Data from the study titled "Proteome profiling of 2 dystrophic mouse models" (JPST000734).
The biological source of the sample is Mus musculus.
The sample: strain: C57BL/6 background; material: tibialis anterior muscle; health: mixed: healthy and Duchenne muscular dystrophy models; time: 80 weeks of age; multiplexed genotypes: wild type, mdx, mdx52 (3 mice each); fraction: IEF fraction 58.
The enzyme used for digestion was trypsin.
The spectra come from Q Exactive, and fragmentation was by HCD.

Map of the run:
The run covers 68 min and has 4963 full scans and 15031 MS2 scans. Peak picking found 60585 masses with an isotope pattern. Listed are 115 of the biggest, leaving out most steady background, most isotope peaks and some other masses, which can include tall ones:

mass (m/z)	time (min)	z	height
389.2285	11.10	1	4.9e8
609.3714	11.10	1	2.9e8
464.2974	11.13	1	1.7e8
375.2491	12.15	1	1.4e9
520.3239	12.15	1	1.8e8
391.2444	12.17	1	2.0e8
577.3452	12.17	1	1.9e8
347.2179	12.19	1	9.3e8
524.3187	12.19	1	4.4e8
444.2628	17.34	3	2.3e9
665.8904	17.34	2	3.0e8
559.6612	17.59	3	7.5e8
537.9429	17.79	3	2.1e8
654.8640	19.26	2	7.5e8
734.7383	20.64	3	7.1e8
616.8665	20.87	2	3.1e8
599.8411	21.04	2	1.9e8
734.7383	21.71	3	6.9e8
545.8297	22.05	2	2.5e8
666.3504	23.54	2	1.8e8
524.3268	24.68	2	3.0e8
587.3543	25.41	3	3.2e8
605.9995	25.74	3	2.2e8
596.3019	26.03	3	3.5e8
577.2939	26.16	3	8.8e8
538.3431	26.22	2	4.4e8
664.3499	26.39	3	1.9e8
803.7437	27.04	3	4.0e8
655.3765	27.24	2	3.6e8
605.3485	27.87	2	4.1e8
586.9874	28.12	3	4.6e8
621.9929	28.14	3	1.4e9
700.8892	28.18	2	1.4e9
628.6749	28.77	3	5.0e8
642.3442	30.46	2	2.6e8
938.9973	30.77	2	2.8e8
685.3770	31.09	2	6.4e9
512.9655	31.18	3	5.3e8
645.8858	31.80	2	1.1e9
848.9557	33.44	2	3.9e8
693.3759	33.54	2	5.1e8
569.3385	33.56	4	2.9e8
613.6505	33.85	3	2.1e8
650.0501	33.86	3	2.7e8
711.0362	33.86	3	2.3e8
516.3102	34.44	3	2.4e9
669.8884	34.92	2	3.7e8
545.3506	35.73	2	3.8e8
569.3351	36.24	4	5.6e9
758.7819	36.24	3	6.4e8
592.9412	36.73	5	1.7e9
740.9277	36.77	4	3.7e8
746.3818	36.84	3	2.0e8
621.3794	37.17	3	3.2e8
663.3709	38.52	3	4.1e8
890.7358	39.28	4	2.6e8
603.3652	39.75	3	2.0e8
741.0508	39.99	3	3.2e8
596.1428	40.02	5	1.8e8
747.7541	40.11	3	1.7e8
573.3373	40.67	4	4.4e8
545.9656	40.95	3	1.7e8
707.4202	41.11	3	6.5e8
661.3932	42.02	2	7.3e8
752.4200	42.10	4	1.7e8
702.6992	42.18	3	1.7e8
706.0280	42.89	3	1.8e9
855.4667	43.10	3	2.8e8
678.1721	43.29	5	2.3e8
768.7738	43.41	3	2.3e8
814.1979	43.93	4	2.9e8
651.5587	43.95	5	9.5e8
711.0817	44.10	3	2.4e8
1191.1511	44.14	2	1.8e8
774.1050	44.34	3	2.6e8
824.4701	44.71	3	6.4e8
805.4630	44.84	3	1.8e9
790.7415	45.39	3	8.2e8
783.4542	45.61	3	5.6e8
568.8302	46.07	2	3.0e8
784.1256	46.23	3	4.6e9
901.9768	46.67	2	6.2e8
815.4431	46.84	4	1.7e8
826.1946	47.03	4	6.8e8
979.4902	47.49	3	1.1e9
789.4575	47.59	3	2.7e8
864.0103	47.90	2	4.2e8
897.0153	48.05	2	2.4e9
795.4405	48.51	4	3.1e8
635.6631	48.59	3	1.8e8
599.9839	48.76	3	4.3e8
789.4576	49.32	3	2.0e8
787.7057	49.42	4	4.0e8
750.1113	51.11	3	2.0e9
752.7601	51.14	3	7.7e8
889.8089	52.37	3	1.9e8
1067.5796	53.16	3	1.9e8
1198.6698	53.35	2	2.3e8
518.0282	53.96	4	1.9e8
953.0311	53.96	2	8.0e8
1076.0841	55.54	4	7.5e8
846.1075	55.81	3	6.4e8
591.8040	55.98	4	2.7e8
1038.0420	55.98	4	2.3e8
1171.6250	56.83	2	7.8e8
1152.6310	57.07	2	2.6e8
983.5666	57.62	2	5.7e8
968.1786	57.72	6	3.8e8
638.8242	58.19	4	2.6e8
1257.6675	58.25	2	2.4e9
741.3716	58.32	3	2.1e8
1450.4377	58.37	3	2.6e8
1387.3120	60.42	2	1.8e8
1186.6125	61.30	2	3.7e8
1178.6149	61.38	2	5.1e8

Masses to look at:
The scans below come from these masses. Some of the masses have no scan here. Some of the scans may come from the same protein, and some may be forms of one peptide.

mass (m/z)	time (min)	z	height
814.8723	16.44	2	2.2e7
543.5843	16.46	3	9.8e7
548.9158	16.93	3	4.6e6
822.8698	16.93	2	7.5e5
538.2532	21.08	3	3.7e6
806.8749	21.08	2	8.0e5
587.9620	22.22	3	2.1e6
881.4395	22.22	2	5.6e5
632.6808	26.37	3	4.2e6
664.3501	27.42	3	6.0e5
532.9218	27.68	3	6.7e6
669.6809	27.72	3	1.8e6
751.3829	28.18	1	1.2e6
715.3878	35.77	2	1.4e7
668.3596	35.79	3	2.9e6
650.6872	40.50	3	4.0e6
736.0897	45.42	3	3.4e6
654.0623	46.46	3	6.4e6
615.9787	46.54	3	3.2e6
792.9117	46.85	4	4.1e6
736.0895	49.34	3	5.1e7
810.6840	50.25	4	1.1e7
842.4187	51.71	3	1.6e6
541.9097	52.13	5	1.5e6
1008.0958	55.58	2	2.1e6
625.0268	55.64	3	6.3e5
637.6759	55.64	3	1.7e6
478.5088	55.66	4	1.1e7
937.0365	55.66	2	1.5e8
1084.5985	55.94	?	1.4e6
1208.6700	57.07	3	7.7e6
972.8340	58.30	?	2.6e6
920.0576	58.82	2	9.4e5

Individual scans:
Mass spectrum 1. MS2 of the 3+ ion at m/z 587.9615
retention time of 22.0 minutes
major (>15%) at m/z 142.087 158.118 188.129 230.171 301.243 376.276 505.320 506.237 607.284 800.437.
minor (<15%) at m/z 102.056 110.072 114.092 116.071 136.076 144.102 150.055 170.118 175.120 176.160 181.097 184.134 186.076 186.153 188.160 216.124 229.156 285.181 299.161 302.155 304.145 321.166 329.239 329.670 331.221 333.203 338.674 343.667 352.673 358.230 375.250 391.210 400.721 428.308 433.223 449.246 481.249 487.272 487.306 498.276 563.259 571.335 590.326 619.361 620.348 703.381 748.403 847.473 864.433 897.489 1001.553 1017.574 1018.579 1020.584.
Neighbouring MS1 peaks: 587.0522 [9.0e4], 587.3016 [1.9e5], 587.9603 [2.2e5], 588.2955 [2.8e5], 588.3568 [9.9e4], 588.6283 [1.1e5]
Explained peaks:
376.276	y1 +K(tmt)
505.320	y2 +E
620.348	y3 +D
864.433	y5 +PM(ox)
481.249	y6^2 +P
391.210	b3 +RSF
506.237	b4 +D
607.284	b5 +T
304.145	b5^2
352.673	b6^2 +P
487.306	y2-18
703.381	y4-64
800.437	y5-64
897.489	y6-64
449.246	y6-64^2
343.667	b6-18^2
563.259	b10-17^2
102.056	E immonium
230.171	tag ion
Best hit: RSFDTPPPPM(ox)DEK(tmt) (confidence 85%) or RSFDTPPPP(ox)MDEK(tmt) (confidence 10%)
The doubt is over which residue is modified.

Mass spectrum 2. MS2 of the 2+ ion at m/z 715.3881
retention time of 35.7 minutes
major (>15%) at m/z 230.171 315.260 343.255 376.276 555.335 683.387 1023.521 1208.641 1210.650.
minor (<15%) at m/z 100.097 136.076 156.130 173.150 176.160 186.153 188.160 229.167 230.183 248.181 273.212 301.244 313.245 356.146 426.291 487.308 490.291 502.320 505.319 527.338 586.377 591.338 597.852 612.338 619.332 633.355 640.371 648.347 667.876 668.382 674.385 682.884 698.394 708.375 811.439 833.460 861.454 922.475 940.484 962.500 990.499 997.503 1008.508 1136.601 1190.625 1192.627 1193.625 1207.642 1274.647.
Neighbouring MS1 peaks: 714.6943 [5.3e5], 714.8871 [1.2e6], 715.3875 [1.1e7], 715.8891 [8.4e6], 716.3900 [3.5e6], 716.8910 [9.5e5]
Explained peaks:
376.276	y1 +K(tmt)
505.319	y2 +E
668.382	y3 +Y
811.439	y4 +E(me)
940.484	y5 +E
343.255	b1 +(tmt)-L
490.291	b2 +M(ox)
619.332	b3 +E
487.308	y2-18
922.475	y5-18
1023.521	y6-64
426.291	b2-64
555.335	b3-64
698.394	b4-64
861.454	b5-64
990.499	b6-64
315.260	a1
591.338	a3
683.387	precursor-64^2
136.076	Y immonium
230.171	tag ion
Best hit: (tmt)-LM(ox)EE(me)YEK(tmt) (confidence 90%)

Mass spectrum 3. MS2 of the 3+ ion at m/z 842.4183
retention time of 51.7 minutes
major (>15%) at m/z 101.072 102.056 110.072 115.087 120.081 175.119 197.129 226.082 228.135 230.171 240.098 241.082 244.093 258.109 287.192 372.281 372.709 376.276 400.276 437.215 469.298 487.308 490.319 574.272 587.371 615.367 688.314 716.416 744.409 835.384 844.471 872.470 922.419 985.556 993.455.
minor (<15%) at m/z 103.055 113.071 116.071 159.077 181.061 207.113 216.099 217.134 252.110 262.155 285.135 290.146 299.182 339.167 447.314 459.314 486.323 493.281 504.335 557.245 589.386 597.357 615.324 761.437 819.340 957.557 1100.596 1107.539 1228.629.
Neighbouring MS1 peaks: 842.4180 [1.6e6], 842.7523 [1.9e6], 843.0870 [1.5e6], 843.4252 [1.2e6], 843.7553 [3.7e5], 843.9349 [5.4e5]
Explained peaks:
175.119	y1 +R
290.146	y2 +D
437.215	y3 +F
574.272	y4 +H
688.314	y5 +N
835.384	y6 +F
922.419	y7 +S
993.455	y8 +A
287.192	b1 +(tmt)-G
400.276	b2 +L
487.308	b3 +S
615.367	b4 +Q
744.409	b5 +E
872.470	b6 +Q
985.556	b7 +L
557.245	y4-17
469.298	b3-18
597.357	b4-18
372.281	a2
459.314	a3
587.371	a4
716.416	a5
844.471	a6
957.557	a7
159.077	AS internal
216.099	SQ internal
240.098	QE-18 internal
252.110	NH internal
258.109	QE internal
285.135	HF internal
101.072	Q immonium
102.056	E immonium
110.072	H immonium
120.081	F immonium
230.171	tag ion
Best hit: (tmt)-GLSQEQLN(deam)EFRASFNHFDR (confidence 85%) or another sequence or form (confidence 15%)

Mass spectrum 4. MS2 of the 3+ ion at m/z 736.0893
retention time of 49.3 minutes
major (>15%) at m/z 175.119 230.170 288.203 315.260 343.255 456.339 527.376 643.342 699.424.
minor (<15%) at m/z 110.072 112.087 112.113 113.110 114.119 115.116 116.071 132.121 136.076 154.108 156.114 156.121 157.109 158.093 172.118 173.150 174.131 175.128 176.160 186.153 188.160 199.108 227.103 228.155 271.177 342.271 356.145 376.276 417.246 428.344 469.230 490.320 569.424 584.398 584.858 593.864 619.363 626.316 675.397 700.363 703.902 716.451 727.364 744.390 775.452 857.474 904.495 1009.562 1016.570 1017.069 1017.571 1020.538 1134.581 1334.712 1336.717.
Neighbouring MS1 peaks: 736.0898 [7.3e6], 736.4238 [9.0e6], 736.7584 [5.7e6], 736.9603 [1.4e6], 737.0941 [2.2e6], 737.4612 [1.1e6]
Explained peaks: -
Best hit: unassigned

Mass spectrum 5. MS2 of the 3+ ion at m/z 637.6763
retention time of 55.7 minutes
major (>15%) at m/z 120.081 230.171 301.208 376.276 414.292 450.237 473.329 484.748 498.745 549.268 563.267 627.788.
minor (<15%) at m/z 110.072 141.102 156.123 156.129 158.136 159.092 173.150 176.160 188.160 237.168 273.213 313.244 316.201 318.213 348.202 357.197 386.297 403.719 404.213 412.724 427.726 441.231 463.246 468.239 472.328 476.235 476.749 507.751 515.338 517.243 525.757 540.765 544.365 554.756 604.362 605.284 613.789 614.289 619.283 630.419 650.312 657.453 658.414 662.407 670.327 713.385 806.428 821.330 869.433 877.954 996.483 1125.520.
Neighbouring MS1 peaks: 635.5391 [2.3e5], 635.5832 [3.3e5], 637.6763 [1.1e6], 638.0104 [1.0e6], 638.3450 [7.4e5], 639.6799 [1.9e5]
Explained peaks:
376.276	y1 +K(tmt)
473.329	y2 +P
237.168	y2^2
544.365	y3 +A
657.453	y4 +I
301.208	b1 +(tmt)-A
414.292	b2 +L
658.414	b4 +PF
1125.520	b7 +WNE(ca)
468.239	y6-18^2
525.757	y7-17^2
273.213	a1
386.297	a2
630.419	a4
120.081	F immonium
159.092	W immonium
230.171	tag ion
Best hit: (tmt)-ALPFWNEEIAPK(tmt) with a calcium ion in place of two protons (+37.947 Da); the site is not settled (confidence 90%)

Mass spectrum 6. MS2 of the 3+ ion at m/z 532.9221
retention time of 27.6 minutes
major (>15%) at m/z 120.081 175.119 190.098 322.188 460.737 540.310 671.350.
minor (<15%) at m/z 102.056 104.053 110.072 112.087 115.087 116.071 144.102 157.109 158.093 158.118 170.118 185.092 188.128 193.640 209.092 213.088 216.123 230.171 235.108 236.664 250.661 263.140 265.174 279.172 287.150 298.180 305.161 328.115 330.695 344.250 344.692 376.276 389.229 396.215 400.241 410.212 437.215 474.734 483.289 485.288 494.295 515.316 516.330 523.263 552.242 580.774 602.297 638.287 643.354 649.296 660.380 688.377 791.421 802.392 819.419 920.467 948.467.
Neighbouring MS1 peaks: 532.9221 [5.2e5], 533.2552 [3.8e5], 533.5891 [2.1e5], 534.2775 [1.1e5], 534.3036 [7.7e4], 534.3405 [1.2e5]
Explained peaks:
175.119	y1 +R
322.188	y2 +F
437.215	y3 +D
552.242	y4 +D
649.296	y5 +P
193.640	b1^2 +(tmt)-R
250.661	b2^2 +N
279.172	b3^2 +G
688.377	b4 +M
344.692	b4^2
819.419	b5 +M
410.212	b5^2
948.467	b6 +E
474.734	b6^2
523.263	b7^2 +P
580.774	b8^2 +D
638.287	b9^2 +D
157.109	y1-18
158.093	y1-17
305.161	y2-17
483.289	b2-17
540.310	b3-17
671.350	b4-17
802.392	b5-17
660.380	a4
791.421	a5
920.467	a6
185.092	PD-28 internal
213.088	PD internal
328.115	PDD internal
102.056	E immonium
104.053	M immonium
112.087	R-17 immonium
120.081	F immonium
230.171	tag ion
Best hit: (tmt)-RNGMMEPDDFR (confidence 99%)

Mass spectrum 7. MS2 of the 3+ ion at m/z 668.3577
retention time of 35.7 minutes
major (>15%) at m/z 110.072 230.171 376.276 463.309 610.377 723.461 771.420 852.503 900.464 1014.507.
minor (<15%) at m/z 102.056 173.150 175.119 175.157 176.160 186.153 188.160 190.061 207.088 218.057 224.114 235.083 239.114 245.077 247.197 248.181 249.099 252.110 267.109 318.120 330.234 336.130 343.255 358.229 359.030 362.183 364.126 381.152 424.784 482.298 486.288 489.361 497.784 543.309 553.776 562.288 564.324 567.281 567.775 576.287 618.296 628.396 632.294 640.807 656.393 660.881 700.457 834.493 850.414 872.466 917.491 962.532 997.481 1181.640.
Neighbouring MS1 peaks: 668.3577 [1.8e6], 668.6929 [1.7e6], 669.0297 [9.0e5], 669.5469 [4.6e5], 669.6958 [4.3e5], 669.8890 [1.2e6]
Explained peaks:
376.276	y1 +K(tmt)
463.309	y2 +S
610.377	y3 +F
723.461	y4 +L
852.503	y5 +E
358.229	b1 +(tmt)-Q
486.288	b2 +Q
543.309	b3 +G
656.393	b4 +L
771.420	b5 +D
900.464	b6 +E
1014.507	b7 +N
576.287	b8^2 +H
640.807	b9^2 +E
834.493	y5-18
997.481	b7-17
567.281	b8-18^2
567.775	b8-17^2
632.294	b9-17^2
330.234	a1
628.396	a4
872.466	a6
224.114	NH-28 internal
239.114	HE-28 internal
245.077	DE internal
249.099	HE-18 internal
252.110	NH internal
267.109	HE internal
381.152	ENH internal
102.056	E immonium
110.072	H immonium
230.171	tag ion
Best hit: (tmt)-QQGLDENHELFSK(tmt) (confidence 99%)

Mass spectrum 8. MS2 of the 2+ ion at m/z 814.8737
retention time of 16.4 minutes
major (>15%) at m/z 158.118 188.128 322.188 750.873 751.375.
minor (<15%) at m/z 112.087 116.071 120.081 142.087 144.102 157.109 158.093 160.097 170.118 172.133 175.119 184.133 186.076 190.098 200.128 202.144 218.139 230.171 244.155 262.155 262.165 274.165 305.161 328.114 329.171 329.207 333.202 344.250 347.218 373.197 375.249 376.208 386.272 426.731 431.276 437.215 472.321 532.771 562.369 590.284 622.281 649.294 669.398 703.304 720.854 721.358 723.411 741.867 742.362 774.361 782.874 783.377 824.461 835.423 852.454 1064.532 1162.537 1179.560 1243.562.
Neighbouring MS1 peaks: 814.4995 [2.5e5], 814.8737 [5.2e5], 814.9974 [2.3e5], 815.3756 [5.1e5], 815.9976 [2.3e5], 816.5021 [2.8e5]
Against scan 6, this peptide measures about 31.99 Da heavier. The peaks in common include scan 6's y1, y2, y3 and y5.
Explained peaks:
175.119	y1 +R
322.188	y2 +F
437.215	y3 +D
649.294	y5 +PD
386.272	b1 +(tmt)-R
157.109	y1-18
158.093	y1-17
305.161	y2-17
1243.562	b9-64
472.321	a2
782.874	precursor-64^2
328.114	PDD internal
112.087	R-17 immonium
120.081	F immonium
230.171	tag ion
783.377	precursor-64^2+i
Best hit: (tmt)-RNGM(ox)M(ox)EPDDFR (confidence 98%)

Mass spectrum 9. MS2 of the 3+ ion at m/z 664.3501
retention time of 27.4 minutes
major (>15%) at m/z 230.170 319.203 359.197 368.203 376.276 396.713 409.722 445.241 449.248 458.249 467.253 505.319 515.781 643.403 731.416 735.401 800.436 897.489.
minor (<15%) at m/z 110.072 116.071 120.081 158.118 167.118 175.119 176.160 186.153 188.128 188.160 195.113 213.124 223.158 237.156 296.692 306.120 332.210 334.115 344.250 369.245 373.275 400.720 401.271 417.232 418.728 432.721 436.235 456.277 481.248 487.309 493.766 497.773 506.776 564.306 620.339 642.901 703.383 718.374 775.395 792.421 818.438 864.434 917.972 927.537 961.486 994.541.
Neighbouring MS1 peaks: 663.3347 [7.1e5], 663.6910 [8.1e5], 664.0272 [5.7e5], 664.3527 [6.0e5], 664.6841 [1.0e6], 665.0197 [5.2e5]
Relative to scan 1, the neutral mass is about 229.17 Da heavier. The peaks in common include that scan's y1, y2, y5 and y6^2. Shifted by that mass, divided by the ion's charge: that scan's b4 to 735.401, b5^2 to 418.728, b6^2 to 467.253.
Explained peaks:
376.276	y1 +K(tmt)
505.319	y2 +E
864.434	y5 +PM(ox)D
432.721	y5^2
961.486	y6 +P
481.248	y6^2
237.156	b2^2 +(tmt)-RS
735.401	b4 +FD
368.203	b4^2
418.728	b5^2 +T
467.253	b6^2 +P
515.781	b7^2 +P
564.306	b8^2 +P
487.309	y2-18
703.383	y4-64
800.436	y5-64
400.720	y5-64^2
897.489	y6-64
449.248	y6-64^2
994.541	y7-64
456.277	b2-17
718.374	b4-17
359.197	b4-18^2
818.438	b5-18
409.722	b5-18^2
458.249	b6-18^2
506.776	b7-18^2
167.118	PP-28 internal
195.113	PP internal
120.081	F immonium
230.170	tag ion
Best hit: (tmt)-RSFDTPPPPM(ox)DEK(tmt) (confidence 99%)

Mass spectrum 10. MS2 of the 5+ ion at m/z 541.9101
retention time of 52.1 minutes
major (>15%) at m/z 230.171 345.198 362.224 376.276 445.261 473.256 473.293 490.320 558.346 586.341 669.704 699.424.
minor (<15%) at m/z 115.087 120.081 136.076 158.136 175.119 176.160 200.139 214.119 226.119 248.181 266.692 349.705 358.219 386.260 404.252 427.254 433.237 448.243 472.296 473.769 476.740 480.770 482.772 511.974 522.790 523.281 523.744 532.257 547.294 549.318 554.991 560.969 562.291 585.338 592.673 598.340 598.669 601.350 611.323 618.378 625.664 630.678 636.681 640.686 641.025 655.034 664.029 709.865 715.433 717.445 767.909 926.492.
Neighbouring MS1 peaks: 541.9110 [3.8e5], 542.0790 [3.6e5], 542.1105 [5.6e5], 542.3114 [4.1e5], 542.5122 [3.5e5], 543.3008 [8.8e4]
Explained peaks:
376.276	y1 +K(tmt)
490.320	y2 +N
618.378	y3 +Q
715.433	y4 +P
358.219	y4^2
523.281	y9^3
560.969	y10^3 +L
598.669	y11^3 +L
636.681	y12^3 +N
669.704	y13^3 +V
345.198	b1 +(tmt)-D
473.256	b2 +Q
586.341	b3 +L
699.424	b4 +I
473.293	y2-17
601.350	y3-17
349.705	y4-17^2
445.261	a2
558.346	a3
214.119	VN internal
226.119	PQ internal
230.171	tag ion
Best hit: (tmt)-DQLIVNLLK(tmt)EEQAPQNK(tmt) and a calcium ion in place of two protons (+37.947 Da), position not fixed by the fragments (confidence 90%)

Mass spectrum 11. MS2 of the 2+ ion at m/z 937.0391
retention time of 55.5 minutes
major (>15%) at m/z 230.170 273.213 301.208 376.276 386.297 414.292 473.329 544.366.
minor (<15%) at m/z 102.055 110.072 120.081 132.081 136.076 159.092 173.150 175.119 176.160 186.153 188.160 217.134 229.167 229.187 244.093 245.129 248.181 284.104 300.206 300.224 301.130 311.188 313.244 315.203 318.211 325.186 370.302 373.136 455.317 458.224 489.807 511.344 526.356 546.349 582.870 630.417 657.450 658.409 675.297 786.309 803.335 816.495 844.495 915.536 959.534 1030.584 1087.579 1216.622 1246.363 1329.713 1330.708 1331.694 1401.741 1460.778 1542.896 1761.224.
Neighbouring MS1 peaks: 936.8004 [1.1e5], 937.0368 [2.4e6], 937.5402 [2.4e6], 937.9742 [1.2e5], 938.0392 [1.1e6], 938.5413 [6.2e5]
Relative to scan 5, this peptide measures about 37.94 Da lighter. The peaks in common include that scan's b1, b2, b4, y1, y2, y3 and y4. Moved by the same mass: scan 5's b7 to 1087.579.
Explained peaks:
376.276	y1 +K(tmt)
473.329	y2 +P
544.366	y3 +A
657.450	y4 +I
915.536	y6 +EE
301.208	b1 +(tmt)-A
414.292	b2 +L
511.344	b3 +P
658.409	b4 +F
844.495	b5 +W
1087.579	b7 +NE
1216.622	b8 +E
1329.713	b9 +I
455.317	y2-18
526.356	y3-18
273.213	a1
386.297	a2
630.417	a4
816.495	a5
217.134	PF-28 internal
244.093	NE internal
245.129	PF internal
301.130	WN internal
373.136	NEE internal
803.335	PFWNEE internal
102.055	E immonium
120.081	F immonium
159.092	W immonium
230.170	tag ion
1330.708	b9+i
Best hit: (tmt)-ALPFWNEEIAPK(tmt) (confidence 99%)

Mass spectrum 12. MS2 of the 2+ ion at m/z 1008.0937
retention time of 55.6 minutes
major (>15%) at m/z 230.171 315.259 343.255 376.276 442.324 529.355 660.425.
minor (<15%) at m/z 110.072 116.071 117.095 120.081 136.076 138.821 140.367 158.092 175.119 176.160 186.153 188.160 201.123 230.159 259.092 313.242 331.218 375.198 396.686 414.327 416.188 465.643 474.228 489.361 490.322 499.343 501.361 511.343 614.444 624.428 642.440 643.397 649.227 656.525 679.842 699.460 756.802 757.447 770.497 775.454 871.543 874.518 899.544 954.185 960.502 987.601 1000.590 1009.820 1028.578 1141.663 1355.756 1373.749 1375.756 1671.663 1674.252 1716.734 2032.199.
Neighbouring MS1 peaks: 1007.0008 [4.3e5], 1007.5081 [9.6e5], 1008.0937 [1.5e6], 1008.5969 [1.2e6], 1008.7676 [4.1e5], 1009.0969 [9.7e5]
Explained peaks:
376.276	y1 +K(tmt)
489.361	y2 +L
660.425	y4 +GN
775.454	y5 +D
874.518	y6 +V
987.601	y7 +I
1373.749	y11
343.255	b1 +(tmt)-L
442.324	b2 +V
529.355	b3 +S
642.440	b4 +I
699.460	b5 +G
770.497	b6 +A
899.544	b7 +E
1028.578	b8 +E
1141.663	b9 +I
1355.756	b11 +VD
643.397	y4-17
757.447	y5-18
511.343	b3-18
624.428	b4-18
315.259	a1
414.327	a2
501.361	a3
614.444	a4
871.543	a7
1000.590	a8
201.123	SI internal
259.092	EE internal
230.171	tag ion
Best hit: (tmt)-LVSIGAEEIVDGNLK(tmt) (confidence 99%)

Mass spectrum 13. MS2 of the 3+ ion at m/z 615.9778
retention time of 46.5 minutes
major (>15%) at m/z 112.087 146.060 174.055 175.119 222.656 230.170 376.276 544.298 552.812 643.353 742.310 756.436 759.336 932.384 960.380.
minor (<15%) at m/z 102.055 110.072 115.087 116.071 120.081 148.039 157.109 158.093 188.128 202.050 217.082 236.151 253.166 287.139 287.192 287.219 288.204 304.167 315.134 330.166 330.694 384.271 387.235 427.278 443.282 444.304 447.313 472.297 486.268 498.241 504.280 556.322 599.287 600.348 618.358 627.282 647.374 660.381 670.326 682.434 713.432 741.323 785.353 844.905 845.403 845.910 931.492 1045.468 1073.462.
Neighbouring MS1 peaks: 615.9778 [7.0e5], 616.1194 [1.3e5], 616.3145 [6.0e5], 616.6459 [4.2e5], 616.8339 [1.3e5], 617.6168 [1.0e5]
Explained peaks:
175.119	y1 +R
444.304	y3 +IR
222.656	y3^2
660.381	y5 +SE
330.694	y5^2
387.235	y6^2 +L
287.192	b1 +(tmt)-G
960.380	b5
1073.462	b6 +L
157.109	y1-18
158.093	y1-17
427.278	y3-17
556.322	y4-17
643.353	y5-17
756.436	y6-17
330.166	LSE internal
486.268	SEIR internal
102.055	E immonium
112.087	R-17 immonium
230.170	tag ion
Best hit: (tmt)-GY(ph)EDWLLSEIRR (confidence 95%)

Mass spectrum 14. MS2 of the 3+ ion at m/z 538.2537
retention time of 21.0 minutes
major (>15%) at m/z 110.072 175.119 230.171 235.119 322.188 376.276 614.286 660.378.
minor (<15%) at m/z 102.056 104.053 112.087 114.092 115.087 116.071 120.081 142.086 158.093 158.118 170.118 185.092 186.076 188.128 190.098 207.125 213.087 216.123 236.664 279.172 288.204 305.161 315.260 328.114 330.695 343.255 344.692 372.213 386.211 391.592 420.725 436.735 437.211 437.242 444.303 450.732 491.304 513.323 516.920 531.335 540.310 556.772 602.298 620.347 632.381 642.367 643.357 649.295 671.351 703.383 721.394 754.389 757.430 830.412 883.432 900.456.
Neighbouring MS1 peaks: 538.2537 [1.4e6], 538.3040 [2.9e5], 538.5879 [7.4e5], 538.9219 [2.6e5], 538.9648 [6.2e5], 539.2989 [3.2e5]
Against scan 8, this peptide measures about 15.99 Da lighter. Recurring here: scan 8's y1, y2, y3 and y5.
Explained peaks:
175.119	y1 +R
322.188	y2 +F
437.211	y3 +D
649.295	y5 +PD
279.172	b3^2 +(tmt)-RNG
344.692	b4^2 +M
158.093	y1-17
305.161	y2-17
540.310	b3-17
671.351	b4-17
900.456	b6-64
516.920	precursor-64^3
328.114	PDD internal
102.056	E immonium
104.053	M immonium
112.087	R-17 immonium
120.081	F immonium
230.171	tag ion
Best hit: (tmt)-RNGMM(ox)EPDDFR (confidence 95%)

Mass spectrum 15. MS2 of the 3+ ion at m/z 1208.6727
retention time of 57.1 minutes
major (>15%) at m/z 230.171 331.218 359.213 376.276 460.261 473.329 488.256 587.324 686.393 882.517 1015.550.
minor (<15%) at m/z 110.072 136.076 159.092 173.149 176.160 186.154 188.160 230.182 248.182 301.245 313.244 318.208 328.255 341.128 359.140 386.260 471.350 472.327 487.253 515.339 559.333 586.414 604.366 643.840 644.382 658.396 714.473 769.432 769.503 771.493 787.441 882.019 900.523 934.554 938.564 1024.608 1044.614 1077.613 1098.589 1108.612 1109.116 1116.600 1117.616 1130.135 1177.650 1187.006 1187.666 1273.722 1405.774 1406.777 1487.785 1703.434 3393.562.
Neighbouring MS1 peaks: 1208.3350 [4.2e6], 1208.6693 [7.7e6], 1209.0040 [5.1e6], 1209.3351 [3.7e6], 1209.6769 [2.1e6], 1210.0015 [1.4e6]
Explained peaks:
376.276	y1 +K(tmt)
473.329	y2 +P
586.414	y3 +L
714.473	y4 +Q
771.493	y5 +G
934.554	y6 +Y
1405.774	y10
882.019	y11^2 +K(tmt)
938.564	y12^2 +L
359.213	b1 +(tmt)-E
488.256	b2 +E
587.324	b3 +V
686.393	b4 +V
787.441	b5 +T
900.523	b6 +I
1015.550	b7 +D
1116.600	b8 +T
769.432	b5-18
882.517	b6-18
1098.589	b8-18
331.218	a1
460.261	a2
559.333	a3
658.396	a4
1187.006	precursor-64^3
341.128	PTC(cam)-18 internal
359.140	PTC(cam) internal
471.350	LK(tmt) internal
136.076	Y immonium
159.092	W immonium
230.171	tag ion
1406.777	y10+i
Best hit: (tmt)-EEVVTIDTWM(ox)QGLLK(tmt)PTC(cam)LYGQLPK(tmt) via the M+1 peak (confidence 75%) or (tmt)-EEVVTIDTW(ox)MQGLLK(tmt)PTC(cam)LYGQLPK(tmt) via the M+1 peak (confidence 25%)
The doubt is over which residue is modified.

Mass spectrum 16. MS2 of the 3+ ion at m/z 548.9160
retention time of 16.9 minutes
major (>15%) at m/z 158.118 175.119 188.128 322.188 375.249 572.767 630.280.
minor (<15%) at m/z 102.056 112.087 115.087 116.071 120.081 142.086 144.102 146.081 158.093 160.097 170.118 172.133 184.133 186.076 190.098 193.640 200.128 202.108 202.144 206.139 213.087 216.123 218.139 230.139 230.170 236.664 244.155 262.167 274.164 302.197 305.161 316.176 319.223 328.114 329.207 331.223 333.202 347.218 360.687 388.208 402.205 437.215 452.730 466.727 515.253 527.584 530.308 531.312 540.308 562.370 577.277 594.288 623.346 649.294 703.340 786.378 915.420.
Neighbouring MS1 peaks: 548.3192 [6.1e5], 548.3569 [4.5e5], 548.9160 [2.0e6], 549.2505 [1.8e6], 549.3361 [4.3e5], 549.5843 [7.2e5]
Against scan 8, this peptide measures about 15.99 Da heavier. The peaks in common include scan 8's y1, y2, y3 and y5.
Explained peaks:
175.119	y1 +R
322.188	y2 +F
437.215	y3 +D
649.294	y5 +PD
193.640	b1^2 +(tmt)-R
360.687	b4^2 +NGM(diox)
158.093	y1-17
305.161	y2-17
540.308	b3-17
703.340	b4-17
527.584	precursor-64^3
328.114	PDD internal
102.056	E immonium
112.087	R-17 immonium
120.081	F immonium
230.170	tag ion
Best hit: (tmt)-RNGM(diox)M(ox)EPDDFR (confidence 90%)

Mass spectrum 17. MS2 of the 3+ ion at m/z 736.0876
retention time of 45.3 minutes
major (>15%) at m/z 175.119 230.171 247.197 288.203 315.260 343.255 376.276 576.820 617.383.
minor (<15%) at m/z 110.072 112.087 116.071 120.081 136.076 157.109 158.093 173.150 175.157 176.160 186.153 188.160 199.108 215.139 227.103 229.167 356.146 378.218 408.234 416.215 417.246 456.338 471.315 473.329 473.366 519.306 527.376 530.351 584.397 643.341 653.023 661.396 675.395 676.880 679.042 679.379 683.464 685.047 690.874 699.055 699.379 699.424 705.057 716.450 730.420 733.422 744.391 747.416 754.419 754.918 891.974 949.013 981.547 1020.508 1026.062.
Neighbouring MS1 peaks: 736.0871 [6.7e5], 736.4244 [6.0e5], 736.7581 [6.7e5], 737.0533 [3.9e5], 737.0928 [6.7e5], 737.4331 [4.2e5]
Explained peaks: -
Best hit: no confident match

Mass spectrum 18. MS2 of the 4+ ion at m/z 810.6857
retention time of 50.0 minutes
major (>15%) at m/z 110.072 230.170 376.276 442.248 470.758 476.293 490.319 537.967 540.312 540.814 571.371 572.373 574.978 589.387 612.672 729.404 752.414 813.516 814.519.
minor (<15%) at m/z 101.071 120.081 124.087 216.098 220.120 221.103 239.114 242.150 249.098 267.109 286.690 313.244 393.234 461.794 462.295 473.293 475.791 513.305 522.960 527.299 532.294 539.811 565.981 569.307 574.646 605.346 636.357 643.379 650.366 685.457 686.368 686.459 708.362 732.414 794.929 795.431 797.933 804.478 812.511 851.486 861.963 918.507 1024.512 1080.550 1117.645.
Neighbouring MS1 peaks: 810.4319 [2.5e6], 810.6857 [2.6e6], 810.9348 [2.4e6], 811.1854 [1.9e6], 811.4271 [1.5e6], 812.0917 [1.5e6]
Explained peaks: -
Best hit: no reliable match

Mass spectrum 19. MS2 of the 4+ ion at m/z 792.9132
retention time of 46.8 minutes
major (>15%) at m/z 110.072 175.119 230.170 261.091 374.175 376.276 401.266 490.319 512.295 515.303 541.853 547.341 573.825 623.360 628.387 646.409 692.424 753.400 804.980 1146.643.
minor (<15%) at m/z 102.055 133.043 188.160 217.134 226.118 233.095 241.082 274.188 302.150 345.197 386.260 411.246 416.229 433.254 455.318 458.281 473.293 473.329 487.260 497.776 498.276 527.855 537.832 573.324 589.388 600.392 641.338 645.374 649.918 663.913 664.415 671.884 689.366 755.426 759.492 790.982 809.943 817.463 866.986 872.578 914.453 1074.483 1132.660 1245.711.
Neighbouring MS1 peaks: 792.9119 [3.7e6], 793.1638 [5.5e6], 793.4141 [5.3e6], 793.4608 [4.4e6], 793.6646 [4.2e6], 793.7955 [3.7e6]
Explained peaks:
175.119	y1 +R
274.188	y2 +V
411.246	y3 +H
512.295	y4 +T
641.338	y5 +E
914.453	y7 +C(cam)L
1074.483	y8 +C(cam)
345.197	b1 +(tmt)-D
458.281	b2 +L
515.303	b3 +G
628.387	b4 +I
541.853	b6^2 +PK(tmt)
663.913	b8^2 +PF
692.424	b9^2 +G
804.980	b11^2 +PQ
600.392	a4
302.150	PFG internal
102.055	E immonium
110.072	H immonium
133.043	C(cam) immonium
230.170	tag ion
664.415	b8^2+i
Best hit: (tmt)-DLGIPK(tmt)PFGPQVEEEC(cam)C(cam)LETHVR (confidence 99%)

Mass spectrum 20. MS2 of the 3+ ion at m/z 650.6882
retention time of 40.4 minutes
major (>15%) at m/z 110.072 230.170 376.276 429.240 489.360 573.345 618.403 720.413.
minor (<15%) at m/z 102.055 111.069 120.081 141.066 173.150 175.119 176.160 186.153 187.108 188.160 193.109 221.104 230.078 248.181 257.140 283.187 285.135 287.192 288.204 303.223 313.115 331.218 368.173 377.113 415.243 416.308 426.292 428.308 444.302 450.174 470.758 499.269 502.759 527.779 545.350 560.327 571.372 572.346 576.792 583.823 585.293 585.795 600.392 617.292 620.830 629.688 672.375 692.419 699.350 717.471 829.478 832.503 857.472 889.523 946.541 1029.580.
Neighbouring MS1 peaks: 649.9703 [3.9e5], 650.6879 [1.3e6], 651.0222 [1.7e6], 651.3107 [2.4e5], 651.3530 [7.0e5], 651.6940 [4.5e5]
Explained peaks:
376.276	y1 +K(tmt)
489.360	y2 +L
618.403	y3 +E
717.471	y4 +V
832.503	y5 +D
889.523	y6 +G
946.541	y7 +G
331.218	b1 +(tmt)-T
444.302	b2 +I
573.345	b3 +E
720.413	b4 +F
857.472	b5 +H
429.240	b5^2
502.759	b6^2 +M(ox)
617.292	b9^2 +GGD
600.392	y3-18
1029.580	y8-64
426.292	b2-18
303.223	a1
416.308	a2
545.350	a3
692.419	a4
829.478	a5
230.078	GGD internal
257.140	FH-28 internal
285.135	FH internal
377.113	M(ox)GGD internal
102.055	E immonium
110.072	H immonium
120.081	F immonium
230.170	tag ion
Best hit: (tmt)-TIEFHM(ox)GGDVELK(tmt) (confidence 99%)

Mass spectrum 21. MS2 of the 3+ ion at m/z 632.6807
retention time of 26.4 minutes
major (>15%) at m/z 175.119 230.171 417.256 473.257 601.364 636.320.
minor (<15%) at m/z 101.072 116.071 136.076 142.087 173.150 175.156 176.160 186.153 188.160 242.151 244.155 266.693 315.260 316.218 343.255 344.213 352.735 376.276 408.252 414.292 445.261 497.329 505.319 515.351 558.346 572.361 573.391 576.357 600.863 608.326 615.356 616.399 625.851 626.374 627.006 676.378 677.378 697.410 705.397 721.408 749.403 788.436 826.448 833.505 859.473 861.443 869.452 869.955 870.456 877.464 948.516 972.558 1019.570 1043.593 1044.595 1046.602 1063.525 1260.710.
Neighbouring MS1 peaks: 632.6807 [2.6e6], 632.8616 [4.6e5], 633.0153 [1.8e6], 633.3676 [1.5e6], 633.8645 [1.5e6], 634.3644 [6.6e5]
Explained peaks:
175.119	y1 +R
266.693	y2^2 +K(tmt)
352.735	y4^2 +AT
833.505	y5 +E
417.256	y5^2
1019.570	y7 +AD
1260.710	y9 +LQ
344.213	b1 +(tmt)-N
473.257	b2 +E
636.320	b3 +Y
749.403	b4 +L
877.464	b5 +Q
1063.525	b7 +AD
515.351	y2-17
616.399	y3-17
408.252	y5-18^2
316.218	a1
445.261	a2
608.326	a3
721.408	a4
627.006	precursor-17^3
948.516	precursor^2
101.072	Q immonium
136.076	Y immonium
230.171	tag ion
Best hit: (tmt)-NEYLQADEATK(tmt)R (confidence 99%)

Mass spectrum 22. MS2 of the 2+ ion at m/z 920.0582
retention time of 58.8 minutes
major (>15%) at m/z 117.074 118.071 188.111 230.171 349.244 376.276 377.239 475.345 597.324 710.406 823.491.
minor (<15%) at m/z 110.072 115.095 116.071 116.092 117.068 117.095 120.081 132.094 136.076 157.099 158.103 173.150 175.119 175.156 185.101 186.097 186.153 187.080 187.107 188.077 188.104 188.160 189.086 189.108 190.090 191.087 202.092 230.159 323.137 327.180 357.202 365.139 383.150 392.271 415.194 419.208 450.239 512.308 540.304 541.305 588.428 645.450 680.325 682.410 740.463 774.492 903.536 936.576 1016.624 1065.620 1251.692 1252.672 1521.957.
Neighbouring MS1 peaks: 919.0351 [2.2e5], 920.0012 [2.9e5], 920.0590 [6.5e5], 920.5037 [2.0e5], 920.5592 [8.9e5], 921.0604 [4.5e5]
Explained peaks:
376.276	y1 +K(tmt)
475.345	y2 +V
588.428	y3 +I
645.450	y4 +G
774.492	y5 +E
903.536	y6 +E
1016.624	y7 +L
377.239	b1 +(tmt)-F
540.304	b2 +Y
597.324	b3 +G
710.406	b4 +L
823.491	b5 +L
936.576	b6 +L
1065.620	b7 +E
1251.692	b9 +EG
349.244	a1
512.308	a2
682.410	a4
120.081	F immonium
136.076	Y immonium
230.171	tag ion
Best hit: (tmt)-FYGLLLEEGIVK(tmt) (confidence 99%)

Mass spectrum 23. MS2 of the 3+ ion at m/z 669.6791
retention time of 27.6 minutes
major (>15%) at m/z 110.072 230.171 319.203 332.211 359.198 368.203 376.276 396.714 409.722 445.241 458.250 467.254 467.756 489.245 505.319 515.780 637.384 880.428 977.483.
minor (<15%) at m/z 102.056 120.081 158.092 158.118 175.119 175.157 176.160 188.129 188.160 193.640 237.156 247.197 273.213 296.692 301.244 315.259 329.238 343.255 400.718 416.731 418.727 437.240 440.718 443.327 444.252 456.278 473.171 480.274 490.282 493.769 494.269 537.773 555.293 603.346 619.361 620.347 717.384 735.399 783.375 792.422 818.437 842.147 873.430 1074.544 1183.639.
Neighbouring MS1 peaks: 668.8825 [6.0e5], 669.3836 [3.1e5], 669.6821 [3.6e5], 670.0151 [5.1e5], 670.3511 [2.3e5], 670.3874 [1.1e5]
Against scan 9, this peptide measures about 15.99 Da heavier. Shared peaks include scan 9's b2^2, b4, b4^2, b5^2, b6^2, b7^2, y1 and y2. Moved by the same mass, divided by the ion's charge: scan 9's y5 to 880.428, y5^2 to 440.718, y6 to 977.483, y6^2 to 489.245.
Explained peaks:
376.276	y1 +K(tmt)
505.319	y2 +E
620.347	y3 +D
783.375	y4 +M(diox)
880.428	y5 +P
440.718	y5^2
977.483	y6 +P
489.245	y6^2
1074.544	y7 +P
537.773	y7^2
193.640	b1^2 +(tmt)-R
237.156	b2^2 +S
735.399	b4 +FD
368.203	b4^2
418.727	b5^2 +T
467.254	b6^2 +P
515.780	b7^2 +P
456.278	b2-17
603.346	b3-17
717.384	b4-18
359.198	b4-18^2
818.437	b5-18
409.722	b5-18^2
458.250	b6-18^2
473.171	PPM(diox)D internal
102.056	E immonium
120.081	F immonium
230.171	tag ion
Best hit: (tmt)-RSFDTPPPPM(diox)DEK(tmt) (confidence 90%)

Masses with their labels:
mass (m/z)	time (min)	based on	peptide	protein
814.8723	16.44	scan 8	(tmt)-RNGM(ox)M(ox)EPDDFR	Actn3
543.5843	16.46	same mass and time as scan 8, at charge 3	(tmt)-RNGM(ox)M(ox)EPDDFR	Actn3
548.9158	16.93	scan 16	(tmt)-RNGM(diox)M(ox)EPDDFR	Actn3
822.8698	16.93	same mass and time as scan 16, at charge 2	(tmt)-RNGM(diox)M(ox)EPDDFR	Actn3
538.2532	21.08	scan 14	(tmt)-RNGMM(ox)EPDDFR	Actn3
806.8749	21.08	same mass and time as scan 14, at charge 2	(tmt)-RNGMM(ox)EPDDFR	Actn3
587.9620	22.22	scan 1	RSFDTPPPPM(ox)DEK(tmt) (site uncertain)	Pgam2
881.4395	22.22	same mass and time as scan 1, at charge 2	RSFDTPPPPM(ox)DEK(tmt) (site uncertain)	Pgam2
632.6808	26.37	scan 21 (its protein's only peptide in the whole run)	(tmt)-NEYLQADEATK(tmt)R	Rnf14 (rests on one peptide)
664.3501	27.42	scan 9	(tmt)-RSFDTPPPPM(ox)DEK(tmt)	Pgam2
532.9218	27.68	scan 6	(tmt)-RNGMMEPDDFR	Actn3
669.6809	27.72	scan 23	(tmt)-RSFDTPPPPM(diox)DEK(tmt)	Pgam2
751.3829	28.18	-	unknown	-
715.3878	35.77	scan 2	(tmt)-LM(ox)EE(me)YEK(tmt)	Actn3
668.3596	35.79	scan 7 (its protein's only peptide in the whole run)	(tmt)-QQGLDENHELFSK(tmt)	Add3 (or a close relative) (rests on one peptide)
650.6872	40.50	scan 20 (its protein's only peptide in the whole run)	(tmt)-TIEFHM(ox)GGDVELK(tmt)	Sgcb (rests on one peptide)
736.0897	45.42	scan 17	unknown	-
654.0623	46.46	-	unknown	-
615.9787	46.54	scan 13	(tmt)-GY(ph)EDWLLSEIRR	Actn3
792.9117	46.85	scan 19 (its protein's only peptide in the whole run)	(tmt)-DLGIPK(tmt)PFGPQVEEEC(cam)C(cam)LETHVR	Padi2 (rests on one peptide)
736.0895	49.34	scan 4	unknown	-
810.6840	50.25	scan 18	unknown	-
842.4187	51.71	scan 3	(tmt)-GLSQEQLN(deam)EFRASFNHFDR	Actn3
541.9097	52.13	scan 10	(tmt)-DQLIVNLLK(tmt)EEQAPQNK(tmt) + a calcium ion in place of two protons (+37.947 Da) (site open)	Ldha
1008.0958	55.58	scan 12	(tmt)-LVSIGAEEIVDGNLK(tmt)	Actn3
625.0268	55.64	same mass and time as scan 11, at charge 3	(tmt)-ALPFWNEEIAPK(tmt)	Pgam2
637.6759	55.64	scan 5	(tmt)-ALPFWNEEIAPK(tmt), carrying a calcium ion in place of two protons (+37.947 Da) at an undetermined site	Pgam2
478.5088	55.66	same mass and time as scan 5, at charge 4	(tmt)-ALPFWNEEIAPK(tmt) with a calcium ion in place of two protons (+37.947 Da) (unlocalised)	Pgam2
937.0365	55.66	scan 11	(tmt)-ALPFWNEEIAPK(tmt)	Pgam2
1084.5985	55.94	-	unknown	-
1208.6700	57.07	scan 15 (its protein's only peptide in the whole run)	(tmt)-EEVVTIDTWM(ox)QGLLK(tmt)PTC(cam)LYGQLPK(tmt) via the M+1 peak (site uncertain)	Gstp1 (or a close relative) (rests on one peptide)
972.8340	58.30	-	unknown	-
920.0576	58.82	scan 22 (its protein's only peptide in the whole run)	(tmt)-FYGLLLEEGIVK(tmt)	Rps6ka2 (rests on one peptide)

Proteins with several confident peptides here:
- Scans 1, 5, 9, 11 and 23: 2 peptides of Phosphoglycerate mutase 2 (Pgam2, O70250). These scans cover residues 117-129 and 163-174 of its 253 residues.
- Scans 2, 3, 6, 8, 12, 13, 14 and 16: 5 peptides of Alpha-actinin-3 (Actn3, O88990). These scans cover residues 120-134, 288-294, 390-401, 755-773 and 775-785 of its 900 residues.